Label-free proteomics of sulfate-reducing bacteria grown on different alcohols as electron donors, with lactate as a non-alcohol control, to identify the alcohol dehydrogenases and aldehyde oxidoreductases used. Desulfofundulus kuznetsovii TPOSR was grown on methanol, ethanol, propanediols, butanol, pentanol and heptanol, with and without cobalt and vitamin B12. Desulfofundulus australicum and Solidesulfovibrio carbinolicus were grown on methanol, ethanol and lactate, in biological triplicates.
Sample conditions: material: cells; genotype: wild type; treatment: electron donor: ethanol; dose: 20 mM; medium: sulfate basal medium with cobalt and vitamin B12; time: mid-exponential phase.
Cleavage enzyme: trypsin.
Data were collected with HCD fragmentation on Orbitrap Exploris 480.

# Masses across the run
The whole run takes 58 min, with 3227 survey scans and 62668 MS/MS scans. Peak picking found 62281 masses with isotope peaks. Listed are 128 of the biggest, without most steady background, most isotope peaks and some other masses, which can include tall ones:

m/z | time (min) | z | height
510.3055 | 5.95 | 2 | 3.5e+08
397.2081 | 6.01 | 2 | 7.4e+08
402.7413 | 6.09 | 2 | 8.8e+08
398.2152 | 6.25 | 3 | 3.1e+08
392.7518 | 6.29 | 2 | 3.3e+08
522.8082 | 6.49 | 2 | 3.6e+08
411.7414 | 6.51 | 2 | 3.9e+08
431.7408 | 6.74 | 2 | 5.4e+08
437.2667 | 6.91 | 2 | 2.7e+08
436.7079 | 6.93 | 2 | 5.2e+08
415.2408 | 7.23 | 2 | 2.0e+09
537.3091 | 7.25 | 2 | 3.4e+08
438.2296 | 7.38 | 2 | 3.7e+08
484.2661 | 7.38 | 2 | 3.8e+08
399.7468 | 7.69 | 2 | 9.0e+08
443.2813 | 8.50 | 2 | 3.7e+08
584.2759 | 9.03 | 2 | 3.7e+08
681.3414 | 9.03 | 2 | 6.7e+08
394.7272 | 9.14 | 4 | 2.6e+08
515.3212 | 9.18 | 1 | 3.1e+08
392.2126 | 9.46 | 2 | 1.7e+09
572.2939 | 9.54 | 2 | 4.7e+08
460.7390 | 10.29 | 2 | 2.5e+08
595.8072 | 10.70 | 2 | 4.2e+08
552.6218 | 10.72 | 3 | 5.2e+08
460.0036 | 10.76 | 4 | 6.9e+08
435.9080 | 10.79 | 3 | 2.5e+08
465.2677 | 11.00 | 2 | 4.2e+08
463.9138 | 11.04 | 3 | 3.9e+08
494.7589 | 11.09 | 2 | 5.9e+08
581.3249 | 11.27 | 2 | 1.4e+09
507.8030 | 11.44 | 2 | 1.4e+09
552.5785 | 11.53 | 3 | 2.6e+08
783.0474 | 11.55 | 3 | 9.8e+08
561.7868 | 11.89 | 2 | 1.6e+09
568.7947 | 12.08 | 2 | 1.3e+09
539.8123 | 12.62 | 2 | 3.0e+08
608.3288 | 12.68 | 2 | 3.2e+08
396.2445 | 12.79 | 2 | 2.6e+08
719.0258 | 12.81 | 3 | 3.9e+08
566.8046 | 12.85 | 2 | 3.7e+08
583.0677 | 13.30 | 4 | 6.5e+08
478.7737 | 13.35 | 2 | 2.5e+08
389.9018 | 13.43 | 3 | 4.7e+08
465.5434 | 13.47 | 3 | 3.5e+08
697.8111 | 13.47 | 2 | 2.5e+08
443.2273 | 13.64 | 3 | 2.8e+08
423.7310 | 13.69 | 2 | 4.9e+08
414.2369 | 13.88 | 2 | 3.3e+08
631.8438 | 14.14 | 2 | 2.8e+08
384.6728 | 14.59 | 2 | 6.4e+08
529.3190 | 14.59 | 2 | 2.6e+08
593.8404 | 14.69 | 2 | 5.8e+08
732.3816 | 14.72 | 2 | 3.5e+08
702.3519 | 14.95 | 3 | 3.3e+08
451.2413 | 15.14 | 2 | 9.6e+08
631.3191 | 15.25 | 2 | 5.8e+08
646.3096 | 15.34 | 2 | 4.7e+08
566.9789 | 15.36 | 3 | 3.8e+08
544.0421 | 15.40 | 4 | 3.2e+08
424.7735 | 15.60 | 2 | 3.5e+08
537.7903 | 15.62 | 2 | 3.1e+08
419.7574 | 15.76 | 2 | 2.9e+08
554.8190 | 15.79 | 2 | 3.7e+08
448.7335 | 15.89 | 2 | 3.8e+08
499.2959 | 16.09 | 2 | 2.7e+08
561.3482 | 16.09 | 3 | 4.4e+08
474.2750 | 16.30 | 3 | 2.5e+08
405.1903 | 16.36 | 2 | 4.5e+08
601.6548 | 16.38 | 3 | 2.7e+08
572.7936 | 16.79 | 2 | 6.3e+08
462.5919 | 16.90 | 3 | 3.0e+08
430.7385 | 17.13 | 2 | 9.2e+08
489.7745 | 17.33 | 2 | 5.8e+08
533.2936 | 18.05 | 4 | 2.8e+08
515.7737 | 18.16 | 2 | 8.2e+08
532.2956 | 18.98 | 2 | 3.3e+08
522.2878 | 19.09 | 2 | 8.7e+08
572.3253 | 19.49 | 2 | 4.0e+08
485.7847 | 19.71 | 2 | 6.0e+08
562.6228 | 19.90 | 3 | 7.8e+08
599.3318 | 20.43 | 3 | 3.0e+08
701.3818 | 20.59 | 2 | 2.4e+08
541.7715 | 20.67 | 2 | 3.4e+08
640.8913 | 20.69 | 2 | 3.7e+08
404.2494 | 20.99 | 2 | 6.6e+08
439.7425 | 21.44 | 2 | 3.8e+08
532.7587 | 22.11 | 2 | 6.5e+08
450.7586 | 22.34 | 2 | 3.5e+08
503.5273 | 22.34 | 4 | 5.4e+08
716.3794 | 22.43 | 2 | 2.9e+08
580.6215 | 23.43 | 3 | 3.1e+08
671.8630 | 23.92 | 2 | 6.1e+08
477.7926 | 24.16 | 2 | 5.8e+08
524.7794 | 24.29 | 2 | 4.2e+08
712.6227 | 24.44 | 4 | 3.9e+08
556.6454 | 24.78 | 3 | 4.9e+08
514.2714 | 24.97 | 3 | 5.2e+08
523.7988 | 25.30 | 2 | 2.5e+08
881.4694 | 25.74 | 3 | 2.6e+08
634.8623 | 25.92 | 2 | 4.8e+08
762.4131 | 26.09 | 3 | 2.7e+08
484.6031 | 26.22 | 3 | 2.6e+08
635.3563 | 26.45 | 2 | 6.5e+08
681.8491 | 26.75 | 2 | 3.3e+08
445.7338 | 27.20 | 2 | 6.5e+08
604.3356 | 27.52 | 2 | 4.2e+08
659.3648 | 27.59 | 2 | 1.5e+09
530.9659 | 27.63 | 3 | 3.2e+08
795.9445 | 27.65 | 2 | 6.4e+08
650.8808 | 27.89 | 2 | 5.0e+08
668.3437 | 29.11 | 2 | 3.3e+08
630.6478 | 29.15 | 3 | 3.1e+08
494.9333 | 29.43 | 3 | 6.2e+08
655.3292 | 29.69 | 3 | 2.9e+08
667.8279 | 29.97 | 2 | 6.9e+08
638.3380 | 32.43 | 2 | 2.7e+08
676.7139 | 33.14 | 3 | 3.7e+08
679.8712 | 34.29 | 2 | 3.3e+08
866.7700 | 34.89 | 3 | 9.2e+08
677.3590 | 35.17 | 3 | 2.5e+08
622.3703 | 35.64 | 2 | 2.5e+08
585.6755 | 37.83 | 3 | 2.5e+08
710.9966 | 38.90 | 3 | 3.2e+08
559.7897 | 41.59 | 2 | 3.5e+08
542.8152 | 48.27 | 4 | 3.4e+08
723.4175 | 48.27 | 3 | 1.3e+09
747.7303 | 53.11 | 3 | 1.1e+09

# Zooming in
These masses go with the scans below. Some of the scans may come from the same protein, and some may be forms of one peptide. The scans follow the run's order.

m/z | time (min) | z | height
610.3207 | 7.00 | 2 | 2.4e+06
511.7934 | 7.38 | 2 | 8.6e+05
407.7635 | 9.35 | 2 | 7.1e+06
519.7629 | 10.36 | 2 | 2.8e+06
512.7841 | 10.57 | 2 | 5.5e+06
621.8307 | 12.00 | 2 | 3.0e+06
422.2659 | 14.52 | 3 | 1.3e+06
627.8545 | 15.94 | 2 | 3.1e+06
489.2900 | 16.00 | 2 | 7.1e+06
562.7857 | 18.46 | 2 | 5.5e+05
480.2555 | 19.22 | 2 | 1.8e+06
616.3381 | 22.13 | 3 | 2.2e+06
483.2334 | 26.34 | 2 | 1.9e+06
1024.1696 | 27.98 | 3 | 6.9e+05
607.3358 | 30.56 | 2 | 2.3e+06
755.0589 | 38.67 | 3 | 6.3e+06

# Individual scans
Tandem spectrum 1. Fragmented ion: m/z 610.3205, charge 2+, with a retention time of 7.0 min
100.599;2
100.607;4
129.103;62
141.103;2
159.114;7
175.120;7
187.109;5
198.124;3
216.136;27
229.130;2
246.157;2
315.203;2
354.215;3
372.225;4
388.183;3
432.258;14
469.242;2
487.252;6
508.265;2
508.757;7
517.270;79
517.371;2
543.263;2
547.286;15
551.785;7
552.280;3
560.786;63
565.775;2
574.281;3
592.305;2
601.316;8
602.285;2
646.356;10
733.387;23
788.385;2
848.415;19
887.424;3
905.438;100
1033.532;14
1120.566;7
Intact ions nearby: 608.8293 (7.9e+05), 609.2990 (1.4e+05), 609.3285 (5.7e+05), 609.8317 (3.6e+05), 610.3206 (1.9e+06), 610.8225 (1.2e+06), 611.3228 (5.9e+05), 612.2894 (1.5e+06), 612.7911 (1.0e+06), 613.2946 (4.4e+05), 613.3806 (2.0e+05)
Annotation:
- 175.120: y1
- 246.157: y2
- 432.258: y4
- 547.286: y5
- 646.356: y6
- 733.387: y7
- 848.415: y8
- 905.438: y9
- 1033.532: y10
- 517.270: y10++
- 1120.566: y11
- 560.786: y11++
- 187.109: b2
- 315.203: b3
- 372.225: b4
- 487.252: b5
- 574.281: b6
- 788.385: b8
- 229.130: y2-NH3
- 887.424: y9-H2O
- 508.265: y10-H2O++
- 508.757: y10-NH3++
- 551.785: y11-H2O++
- 354.215: b4-H2O
- 469.242: b5-H2O
- 159.114: a2
- 601.316: precursor-H2O++
- 198.124: int SK-H2O
- 216.136: int SK
- 388.183: int SKGD
Match: VSKGDSVDSVAR
Confidence: confident, 99%
Alternatives: none in contention

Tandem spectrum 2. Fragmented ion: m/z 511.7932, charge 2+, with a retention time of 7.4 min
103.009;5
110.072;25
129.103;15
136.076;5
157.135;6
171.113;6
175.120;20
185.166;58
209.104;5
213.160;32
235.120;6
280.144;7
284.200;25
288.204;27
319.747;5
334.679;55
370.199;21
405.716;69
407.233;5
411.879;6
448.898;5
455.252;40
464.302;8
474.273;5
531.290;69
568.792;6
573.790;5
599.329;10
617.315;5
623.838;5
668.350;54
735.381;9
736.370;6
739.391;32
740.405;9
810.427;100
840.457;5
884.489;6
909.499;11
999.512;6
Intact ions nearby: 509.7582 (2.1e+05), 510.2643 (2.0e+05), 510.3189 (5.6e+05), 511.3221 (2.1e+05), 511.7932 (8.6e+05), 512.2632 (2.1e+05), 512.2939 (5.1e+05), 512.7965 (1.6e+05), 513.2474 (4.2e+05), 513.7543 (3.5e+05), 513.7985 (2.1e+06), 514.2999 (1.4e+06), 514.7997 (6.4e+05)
Annotation:
- 175.120: y1
- 288.204: y2
- 474.273: y4
- 531.290: y5
- 668.350: y6
- 334.679: y6++
- 739.391: y7
- 370.199: y7++
- 810.427: y8
- 405.716: y8++
- 909.499: y9
- 455.252: y9++
- 213.160: b2
- 284.200: b3
- 735.381: b8
- 185.166: a2
- 171.113: int VA
- 209.104: int AH
- 280.144: int AAH
- 110.072: imm(H)
Match: IVAAHGGEIR
Confidence: confident, 99%
Alternatives: none in contention

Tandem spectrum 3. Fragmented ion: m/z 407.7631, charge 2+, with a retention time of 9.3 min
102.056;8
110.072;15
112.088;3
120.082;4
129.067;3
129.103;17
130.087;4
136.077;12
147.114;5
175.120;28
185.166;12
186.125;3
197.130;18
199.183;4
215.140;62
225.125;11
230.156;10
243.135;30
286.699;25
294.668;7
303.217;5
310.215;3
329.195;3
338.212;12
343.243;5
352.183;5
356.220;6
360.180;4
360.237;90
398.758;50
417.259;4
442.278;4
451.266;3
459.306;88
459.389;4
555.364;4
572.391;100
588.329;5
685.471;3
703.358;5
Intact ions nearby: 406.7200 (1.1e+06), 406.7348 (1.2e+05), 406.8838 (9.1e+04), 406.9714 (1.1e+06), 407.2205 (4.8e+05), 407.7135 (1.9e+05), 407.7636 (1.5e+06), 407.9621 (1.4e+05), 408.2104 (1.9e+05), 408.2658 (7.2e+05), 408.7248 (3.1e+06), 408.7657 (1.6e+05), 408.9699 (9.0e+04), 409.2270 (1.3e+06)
Annotation:
- 175.120: y1
- 303.217: y2
- 360.237: y3
- 459.306: y4
- 230.156: y4++
- 572.391: y5
- 286.699: y5++
- 685.471: y6
- 343.243: y6++
- 243.135: b2
- 356.220: b3
- 442.278: y4-NH3
- 555.364: y5-NH3
- 225.125: b2-H2O
- 338.212: b3-H2O
- 102.056: a1
- 215.140: a2
- 398.758: precursor-H2O++
- 186.125: int GK
- 112.088: imm(R-NH3)
Match: ELLVGKR
Confidence: confident, 98%
Alternatives: none in contention

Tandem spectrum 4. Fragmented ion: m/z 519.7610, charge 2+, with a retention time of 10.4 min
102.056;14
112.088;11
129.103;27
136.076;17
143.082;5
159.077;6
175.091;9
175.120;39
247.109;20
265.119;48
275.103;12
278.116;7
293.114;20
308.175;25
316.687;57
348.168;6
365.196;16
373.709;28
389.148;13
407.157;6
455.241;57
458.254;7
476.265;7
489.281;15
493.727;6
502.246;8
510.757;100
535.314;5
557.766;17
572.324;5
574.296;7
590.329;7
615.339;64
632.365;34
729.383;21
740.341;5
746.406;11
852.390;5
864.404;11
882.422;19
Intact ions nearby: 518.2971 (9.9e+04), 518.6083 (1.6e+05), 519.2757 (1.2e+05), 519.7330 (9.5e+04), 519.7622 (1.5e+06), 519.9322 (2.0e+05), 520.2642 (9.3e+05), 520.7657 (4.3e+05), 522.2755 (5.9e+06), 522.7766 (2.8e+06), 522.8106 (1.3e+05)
Annotation:
- 175.120: y1
- 535.314: y4
- 632.365: y5
- 316.687: y5++
- 746.406: y6
- 373.709: y6++
- 455.241: y7++
- 293.114: b2
- 407.157: b3
- 864.404: b7
- 615.339: y5-NH3
- 308.175: y5-NH3++
- 729.383: y6-NH3
- 365.196: y6-NH3++
- 275.103: b2-H2O
- 389.148: b3-H2O
- 102.056: a1
- 265.119: a2
- 510.757: precursor-H2O++
- 278.116: int YN
- 458.254: int PGFR
- 112.088: imm(R-NH3)
- 136.076: imm(Y)
Match: EYNPGFRR
Confidence: probable, 85%
Alternatives: none in contention

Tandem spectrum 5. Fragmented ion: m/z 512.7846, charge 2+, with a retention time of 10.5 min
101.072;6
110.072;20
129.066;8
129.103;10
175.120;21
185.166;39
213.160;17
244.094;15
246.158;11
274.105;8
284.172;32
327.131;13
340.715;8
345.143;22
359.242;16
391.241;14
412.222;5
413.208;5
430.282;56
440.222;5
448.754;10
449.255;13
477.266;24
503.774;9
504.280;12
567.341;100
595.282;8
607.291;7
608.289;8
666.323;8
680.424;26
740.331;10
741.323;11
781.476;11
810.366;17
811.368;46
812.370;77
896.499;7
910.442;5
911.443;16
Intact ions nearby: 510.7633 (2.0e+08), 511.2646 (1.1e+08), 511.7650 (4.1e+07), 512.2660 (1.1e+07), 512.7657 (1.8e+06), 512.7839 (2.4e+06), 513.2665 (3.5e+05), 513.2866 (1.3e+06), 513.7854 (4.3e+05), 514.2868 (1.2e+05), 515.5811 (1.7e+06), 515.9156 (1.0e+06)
Annotation:
- 175.120: y1
- 246.158: y2
- 359.242: y3
- 430.282: y4
- 567.341: y5
- 284.172: y5++
- 680.424: y6
- 340.715: y6++
- 781.476: y7
- 391.241: y7++
- 896.499: y8
- 448.754: y8++
- 477.266: y9++
- 129.066: b2
- 244.094: b3
- 345.143: b4
- 595.282: b6
- 666.323: b7
- 327.131: b4-H2O
- 101.072: a2
- 503.774: precursor-H2O++
- 274.105: int GDT
- 110.072: imm(H)
Match: AGDTLHAIAR
Confidence: confident, 99%
Alternatives: none in contention

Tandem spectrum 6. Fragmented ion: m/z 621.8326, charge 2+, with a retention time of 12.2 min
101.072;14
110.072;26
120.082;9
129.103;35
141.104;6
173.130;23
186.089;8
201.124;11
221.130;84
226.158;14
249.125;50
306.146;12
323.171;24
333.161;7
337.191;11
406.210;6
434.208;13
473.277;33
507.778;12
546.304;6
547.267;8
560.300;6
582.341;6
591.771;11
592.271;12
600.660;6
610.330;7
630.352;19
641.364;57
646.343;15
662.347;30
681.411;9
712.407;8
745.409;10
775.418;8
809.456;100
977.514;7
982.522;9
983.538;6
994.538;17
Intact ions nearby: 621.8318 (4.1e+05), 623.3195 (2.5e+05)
Annotation:
- 473.277: y5
- 641.364: y7
- 712.407: y8
- 809.456: y9
- 994.538: y11
- 249.125: b2
- 306.146: b3
- 434.208: b4
- 129.103: y1-H2O
- 977.514: y11-NH3
- 221.130: a2
- 406.210: a4
- 186.089: int GQ
- 337.191: int PAPA
- 101.072: imm(Q)
- 120.082: imm(F)
Match: TFGQPAPAPAASK
Confidence: confident, 99%
Alternatives: none in contention

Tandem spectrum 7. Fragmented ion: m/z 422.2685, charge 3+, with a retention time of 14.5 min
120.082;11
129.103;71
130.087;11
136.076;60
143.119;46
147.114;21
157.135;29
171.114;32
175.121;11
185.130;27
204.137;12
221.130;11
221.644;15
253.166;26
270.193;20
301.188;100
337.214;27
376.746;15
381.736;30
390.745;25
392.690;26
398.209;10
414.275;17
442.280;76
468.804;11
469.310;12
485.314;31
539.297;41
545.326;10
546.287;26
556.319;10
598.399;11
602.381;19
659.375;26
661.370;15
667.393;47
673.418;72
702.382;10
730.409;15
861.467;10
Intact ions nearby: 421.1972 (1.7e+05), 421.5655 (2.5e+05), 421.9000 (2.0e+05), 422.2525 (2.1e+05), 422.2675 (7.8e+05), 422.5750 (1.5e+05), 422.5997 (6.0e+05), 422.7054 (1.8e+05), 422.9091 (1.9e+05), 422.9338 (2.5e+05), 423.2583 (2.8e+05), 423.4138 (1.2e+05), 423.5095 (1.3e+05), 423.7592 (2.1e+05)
Annotation:
- 147.114: y1
- 204.137: y2
- 301.188: y3
- 414.275: y4
- 485.314: y5
- 598.399: y6
- 270.193: b2
- 539.297: b5
- 667.393: b6
- 390.745: b7++
- 129.103: y1-H2O
- 130.087: y1-NH3
- 253.166: b2-NH3
- 175.121: b3-H2O++
- 381.736: b7-H2O++
- 398.209: int PGDK
Match: LRPGDKLALPGK
Confidence: probable, 90%
Alternatives: none in contention

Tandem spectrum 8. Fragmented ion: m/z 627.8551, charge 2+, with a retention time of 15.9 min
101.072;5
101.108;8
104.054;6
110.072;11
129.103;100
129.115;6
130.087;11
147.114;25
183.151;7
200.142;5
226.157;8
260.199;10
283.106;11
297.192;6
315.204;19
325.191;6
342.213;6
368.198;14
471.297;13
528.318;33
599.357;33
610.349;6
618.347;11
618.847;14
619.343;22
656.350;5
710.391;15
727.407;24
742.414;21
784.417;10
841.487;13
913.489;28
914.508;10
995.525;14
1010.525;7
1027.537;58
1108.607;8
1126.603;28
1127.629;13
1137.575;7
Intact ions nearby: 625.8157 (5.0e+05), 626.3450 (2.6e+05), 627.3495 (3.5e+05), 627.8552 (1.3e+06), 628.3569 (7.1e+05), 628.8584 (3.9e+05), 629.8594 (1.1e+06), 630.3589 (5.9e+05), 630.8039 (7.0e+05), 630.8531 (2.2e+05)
Annotation:
- 147.114: y1
- 260.199: y2
- 471.297: y4
- 528.318: y5
- 599.357: y6
- 727.407: y7
- 913.489: y8
- 1027.537: y9
- 1126.603: y10
- 342.213: b3
- 656.350: b5
- 784.417: b7
- 995.525: b9
- 1108.607: b10
- 129.103: y1-H2O
- 130.087: y1-NH3
- 710.391: y7-NH3
- 1010.525: y9-NH3
- 325.191: b3-NH3
- 101.108: a1
- 618.847: precursor-H2O++
- 619.343: precursor-NH3++
- 101.072: imm(Q)
Match: KVNWQAGPNLK
Confidence: confident, 99%
Alternatives: none in contention

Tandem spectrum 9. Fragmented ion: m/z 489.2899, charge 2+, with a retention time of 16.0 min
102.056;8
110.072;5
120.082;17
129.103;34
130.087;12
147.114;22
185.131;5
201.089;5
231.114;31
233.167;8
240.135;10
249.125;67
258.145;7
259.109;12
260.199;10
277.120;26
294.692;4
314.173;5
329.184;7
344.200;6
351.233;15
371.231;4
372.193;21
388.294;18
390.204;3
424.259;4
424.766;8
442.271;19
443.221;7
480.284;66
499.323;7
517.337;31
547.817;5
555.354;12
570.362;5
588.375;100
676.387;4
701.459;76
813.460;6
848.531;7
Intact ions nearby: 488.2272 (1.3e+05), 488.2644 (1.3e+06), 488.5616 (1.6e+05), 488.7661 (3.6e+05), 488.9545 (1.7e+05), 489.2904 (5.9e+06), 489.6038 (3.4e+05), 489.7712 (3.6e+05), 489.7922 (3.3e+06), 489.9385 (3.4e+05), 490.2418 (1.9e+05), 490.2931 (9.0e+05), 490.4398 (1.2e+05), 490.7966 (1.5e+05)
Annotation:
- 147.114: y1
- 260.199: y2
- 388.294: y3
- 517.337: y4
- 588.375: y5
- 294.692: y5++
- 701.459: y6
- 351.233: y6++
- 848.531: y7
- 424.766: y7++
- 277.120: b2
- 390.204: b3
- 129.103: y1-H2O
- 130.087: y1-NH3
- 499.323: y4-H2O
- 570.362: y5-H2O
- 259.109: b2-H2O
- 372.193: b3-H2O
- 813.460: b7-H2O
- 102.056: a1
- 249.125: a2
- 480.284: precursor-H2O++
- 185.131: int LA
- 201.089: int AE
- 240.135: int EK-H2O
- 258.145: int EK
- 314.173: int LAE
- 329.184: int AEK
- 371.231: int EKI
- 442.271: int LAEK
- 120.082: imm(F)
Match: EFLAEKIK
Confidence: confident, 99%
Alternatives: none in contention

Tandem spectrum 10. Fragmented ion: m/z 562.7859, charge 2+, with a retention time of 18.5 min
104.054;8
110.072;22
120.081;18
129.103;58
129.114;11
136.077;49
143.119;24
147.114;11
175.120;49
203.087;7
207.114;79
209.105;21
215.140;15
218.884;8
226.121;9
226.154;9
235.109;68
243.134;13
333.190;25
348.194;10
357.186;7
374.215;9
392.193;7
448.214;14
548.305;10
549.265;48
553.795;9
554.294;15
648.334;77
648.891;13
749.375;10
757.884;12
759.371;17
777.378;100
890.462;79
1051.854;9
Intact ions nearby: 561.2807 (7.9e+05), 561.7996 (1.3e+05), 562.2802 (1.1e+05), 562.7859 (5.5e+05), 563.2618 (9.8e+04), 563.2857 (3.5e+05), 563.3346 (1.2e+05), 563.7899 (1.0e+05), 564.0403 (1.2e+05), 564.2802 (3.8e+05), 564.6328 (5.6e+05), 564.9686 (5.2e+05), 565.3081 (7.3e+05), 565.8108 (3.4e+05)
Annotation:
- 175.120: y1
- 333.190: y3
- 448.214: y4
- 549.265: y5
- 648.334: y6
- 777.378: y7
- 890.462: y8
- 235.109: b2
- 348.194: b3
- 759.371: y7-H2O
- 207.114: a2
- 215.140: int LE-CO
- 243.134: int LE
- 129.114: imm(R)
- 136.077: imm(Y)
Match: AYLEVTDTGR
Confidence: confident, 99%
Alternatives: none in contention

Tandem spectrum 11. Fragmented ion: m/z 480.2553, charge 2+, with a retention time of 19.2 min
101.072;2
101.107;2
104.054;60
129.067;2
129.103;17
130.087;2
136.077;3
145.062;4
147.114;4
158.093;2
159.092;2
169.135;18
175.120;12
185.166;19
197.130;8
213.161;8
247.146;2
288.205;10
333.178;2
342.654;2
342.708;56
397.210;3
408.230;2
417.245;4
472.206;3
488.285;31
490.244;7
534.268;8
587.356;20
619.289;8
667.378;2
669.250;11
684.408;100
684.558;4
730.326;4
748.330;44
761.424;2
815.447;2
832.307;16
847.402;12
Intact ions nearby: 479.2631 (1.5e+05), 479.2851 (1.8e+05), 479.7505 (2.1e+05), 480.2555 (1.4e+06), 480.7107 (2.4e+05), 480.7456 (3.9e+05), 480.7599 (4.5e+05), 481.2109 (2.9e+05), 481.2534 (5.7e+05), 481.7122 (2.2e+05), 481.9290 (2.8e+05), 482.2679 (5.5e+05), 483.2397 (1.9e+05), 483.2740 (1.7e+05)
Annotation:
- 175.120: y1
- 288.205: y2
- 417.245: y3
- 488.285: y4
- 587.356: y5
- 684.408: y6
- 342.708: y6++
- 815.447: y7
- 408.230: y7++
- 145.062: b2
- 158.093: y1-NH3
- 667.378: y6-NH3
- 169.135: int PV-CO
- 197.130: int PV
- 397.210: int PVAE
- 104.054: imm(M)
Match: SGMPVAELR
Confidence: confident, 99%
Alternatives: none in contention
Probable co-eluting peptide: LVEEWER [z=2] - b2 213.161, y3 490.244, y4 619.289, y5 748.330, y6 847.402

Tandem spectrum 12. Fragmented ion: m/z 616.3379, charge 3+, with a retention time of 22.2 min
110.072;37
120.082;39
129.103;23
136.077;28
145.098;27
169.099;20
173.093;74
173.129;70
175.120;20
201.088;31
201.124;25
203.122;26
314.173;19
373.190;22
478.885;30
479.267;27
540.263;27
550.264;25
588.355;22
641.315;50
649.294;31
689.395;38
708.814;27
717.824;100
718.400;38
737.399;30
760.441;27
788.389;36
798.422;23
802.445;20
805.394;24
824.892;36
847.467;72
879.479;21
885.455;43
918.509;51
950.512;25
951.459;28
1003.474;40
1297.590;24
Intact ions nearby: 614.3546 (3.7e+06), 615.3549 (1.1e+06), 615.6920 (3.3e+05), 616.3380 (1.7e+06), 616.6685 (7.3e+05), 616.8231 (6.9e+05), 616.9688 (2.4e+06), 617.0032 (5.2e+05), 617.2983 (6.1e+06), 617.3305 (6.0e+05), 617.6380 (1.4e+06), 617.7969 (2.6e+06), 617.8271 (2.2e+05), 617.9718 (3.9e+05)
Annotation:
- 737.399: y7
- 879.479: y9
- 950.512: y10
- 718.400: y14++
- 802.445: y16++
- 173.093: b2
- 129.103: y1-H2O
- 201.124: y2-NH3
- 145.098: a2
- 373.190: int PFQ
- 110.072: imm(H)
- 120.082: imm(F)
Match: TAAPAPFQIAAAPHTPSAK
Confidence: probable, 90%
Alternatives: none in contention

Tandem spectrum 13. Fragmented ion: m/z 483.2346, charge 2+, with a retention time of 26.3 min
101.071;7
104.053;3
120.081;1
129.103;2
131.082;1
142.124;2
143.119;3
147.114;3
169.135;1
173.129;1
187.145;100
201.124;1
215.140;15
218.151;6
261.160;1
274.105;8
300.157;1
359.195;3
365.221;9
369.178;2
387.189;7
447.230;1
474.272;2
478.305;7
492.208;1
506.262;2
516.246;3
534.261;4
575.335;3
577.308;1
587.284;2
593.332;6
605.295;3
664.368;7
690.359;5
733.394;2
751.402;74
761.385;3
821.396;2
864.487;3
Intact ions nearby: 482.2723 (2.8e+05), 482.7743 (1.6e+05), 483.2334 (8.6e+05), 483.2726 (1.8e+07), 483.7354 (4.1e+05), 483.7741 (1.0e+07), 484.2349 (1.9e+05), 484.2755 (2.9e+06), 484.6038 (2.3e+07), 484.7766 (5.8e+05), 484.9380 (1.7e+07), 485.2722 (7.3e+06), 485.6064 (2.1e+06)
Annotation:
- 575.335: y4
- 690.359: y5
- 821.396: y6
- 104.053: imm(M)
Match: GSMDTWLR
Confidence: likely, 65%
Alternatives: none in contention
Probable co-eluting peptide: TLSADLFAK [z=2] - y1 147.114, b2 215.140, y2 218.151, y3 365.221, y4 478.305, y5 593.332, y6 664.368, y7 751.402, y8 864.487

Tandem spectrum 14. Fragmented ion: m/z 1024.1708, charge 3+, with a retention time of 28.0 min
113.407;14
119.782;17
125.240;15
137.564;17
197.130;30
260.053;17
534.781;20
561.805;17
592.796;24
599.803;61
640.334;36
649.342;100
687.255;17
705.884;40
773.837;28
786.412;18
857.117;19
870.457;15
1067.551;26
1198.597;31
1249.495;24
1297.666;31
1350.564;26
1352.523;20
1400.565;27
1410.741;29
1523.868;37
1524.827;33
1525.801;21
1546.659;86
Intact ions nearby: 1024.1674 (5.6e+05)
Annotation:
- 1249.495: y13
- 1350.564: y14
- 1546.659: y16
- 773.837: y16++
- 1067.551: b11
- 1198.597: b12
- 599.803: b12++
- 1297.666: b13
- 649.342: b13++
- 1410.741: b14
- 705.884: b14++
- 197.130: b2-H2O
- 640.334: b13-H2O++
Match: LTPRPEGGTSAMVLLPVTGGEGADKEEDDAG isolated at M+1
Confidence: possible, 60%
Alternatives: none in contention

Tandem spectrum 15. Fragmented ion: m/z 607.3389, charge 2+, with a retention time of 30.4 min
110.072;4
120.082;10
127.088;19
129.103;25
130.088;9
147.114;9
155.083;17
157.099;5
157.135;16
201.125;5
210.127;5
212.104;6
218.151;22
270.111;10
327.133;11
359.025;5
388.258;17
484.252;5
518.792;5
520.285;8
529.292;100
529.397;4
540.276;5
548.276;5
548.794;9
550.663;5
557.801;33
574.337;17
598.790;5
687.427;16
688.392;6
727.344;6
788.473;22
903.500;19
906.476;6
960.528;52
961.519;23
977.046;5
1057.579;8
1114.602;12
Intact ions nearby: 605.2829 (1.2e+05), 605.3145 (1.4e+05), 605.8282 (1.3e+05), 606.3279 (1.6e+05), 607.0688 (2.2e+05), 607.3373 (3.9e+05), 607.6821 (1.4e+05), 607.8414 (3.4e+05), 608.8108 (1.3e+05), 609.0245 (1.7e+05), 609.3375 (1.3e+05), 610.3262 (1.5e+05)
Annotation:
- 147.114: y1
- 218.151: y2
- 388.258: y4
- 574.337: y5
- 687.427: y6
- 788.473: y7
- 903.500: y8
- 960.528: y9
- 1057.579: y10
- 529.292: y10++
- 1114.602: y11
- 557.801: y11++
- 157.099: b2
- 130.088: y1-NH3
- 201.125: y2-NH3
- 520.285: y10-H2O++
- 548.794: y11-H2O++
- 129.103: a2
- 127.088: int GP-CO
- 155.083: int GP
- 212.104: int GPG
- 270.111: int PGD
- 327.133: int GPGD
Match: VGPGDTLWGIAK
Confidence: confident, 99%
Alternatives: none in contention

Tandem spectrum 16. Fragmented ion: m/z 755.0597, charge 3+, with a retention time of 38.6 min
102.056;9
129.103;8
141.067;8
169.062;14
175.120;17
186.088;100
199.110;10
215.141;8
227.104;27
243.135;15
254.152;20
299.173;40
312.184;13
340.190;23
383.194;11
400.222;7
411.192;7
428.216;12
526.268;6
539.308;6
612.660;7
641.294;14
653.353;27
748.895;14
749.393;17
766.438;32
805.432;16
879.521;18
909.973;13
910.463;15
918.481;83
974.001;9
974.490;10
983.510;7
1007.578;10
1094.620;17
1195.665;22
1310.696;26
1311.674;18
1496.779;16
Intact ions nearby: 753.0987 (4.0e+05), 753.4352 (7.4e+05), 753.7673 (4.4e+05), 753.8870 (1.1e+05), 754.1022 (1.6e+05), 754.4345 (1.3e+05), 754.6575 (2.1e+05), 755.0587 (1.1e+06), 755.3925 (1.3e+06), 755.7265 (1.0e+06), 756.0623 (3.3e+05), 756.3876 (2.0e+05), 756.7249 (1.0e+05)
Annotation:
- 175.120: y1
- 312.184: y2
- 539.308: y4
- 653.353: y5
- 766.438: y6
- 879.521: y7
- 1007.578: y8
- 1094.620: y9
- 1195.665: y10
- 1310.696: y11
- 1496.779: y12
- 748.895: y12++
- 805.432: y13++
- 918.481: y15++
- 186.088: b2
- 299.173: b3
- 428.216: b4
- 909.973: y15-NH3++
- 974.001: y16-H2O++
- 974.490: y16-NH3++
- 169.062: b2-NH3
- 411.192: b4-NH3
- 400.222: a4
- 749.393: precursor-NH3+++
- 199.110: int EP-CO
- 215.141: int LE-CO
- 227.104: int EP
- 243.135: int LE
- 340.190: int LEP
- 526.268: int PELW
- 641.294: int PELWD
- 102.056: imm(E)
Match: ANLEPELWDTSQILNNLHR
Confidence: confident, 99%
Alternatives: none in contention

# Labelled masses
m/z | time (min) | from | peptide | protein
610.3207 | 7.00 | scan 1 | VSKGDSVDSVAR | Lytic transglycosylase (A0A4P6HH34)
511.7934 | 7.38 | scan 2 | IVAAHGGEIR | histidine kinase (A0A4P6I0T9)
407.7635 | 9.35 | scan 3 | ELLVGKR | Lytic transglycosylase (A0A4P6HH34)
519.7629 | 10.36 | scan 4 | EYNPGFRR | Lytic transglycosylase (A0A4P6HH34)
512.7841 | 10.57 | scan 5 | AGDTLHAIAR | Lytic transglycosylase (A0A4P6HH34)
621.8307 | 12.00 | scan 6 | TFGQPAPAPAASK | Lytic transglycosylase (A0A4P6HH34)
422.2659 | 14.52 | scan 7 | LRPGDKLALPGK | Lytic transglycosylase (A0A4P6HH34)
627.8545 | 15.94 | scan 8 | KVNWQAGPNLK | Lytic transglycosylase (A0A4P6HH34)
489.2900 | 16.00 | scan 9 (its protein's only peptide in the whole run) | EFLAEKIK | DUF4398 domain-containing protein (A0A4P6HJE8) (rests on one peptide)
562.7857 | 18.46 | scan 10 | AYLEVTDTGR | histidine kinase (A0A4P6I0T9)
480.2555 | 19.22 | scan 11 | SGMPVAELR | Lytic transglycosylase (A0A4P6HH34)
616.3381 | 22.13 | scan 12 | TAAPAPFQIAAAPHTPSAK | Lytic transglycosylase (A0A4P6HH34)
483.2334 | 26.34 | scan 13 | GSMDTWLR (uncertain) | Lytic transglycosylase (A0A4P6HH34), if the peptide is right
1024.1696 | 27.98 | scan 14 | LTPRPEGGTSAMVLLPVTGGEGADKEEDDAG isolated at M+1 (uncertain) | histidine kinase (A0A4P6I0T9), if the peptide is right
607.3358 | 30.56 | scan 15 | VGPGDTLWGIAK | Lytic transglycosylase (A0A4P6HH34)
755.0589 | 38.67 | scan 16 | ANLEPELWDTSQILNNLHR | Lytic transglycosylase (A0A4P6HH34)

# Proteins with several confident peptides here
- Scans 1, 3, 4, 5, 6, 7, 8, 11, 12, 15 and 16: 11 peptides of Lytic transglycosylase (C3Y92_03135, A0A4P6HH34, Solidesulfovibrio carbinolicus). These scans cover residues 34-52, 257-267, 293-300, 354-362, 416-427, 515-521, 558-567, 586-616, 626-638 and 674-685 of its 717 residues. Scan 13 may belong here too.
- Scans 2 and 10: 2 peptides of histidine kinase (C3Y92_09025, A0A4P6I0T9, Solidesulfovibrio carbinolicus). These scans cover residues 533-542 and 574-583 of its 614 residues. Scan 14 may belong here too.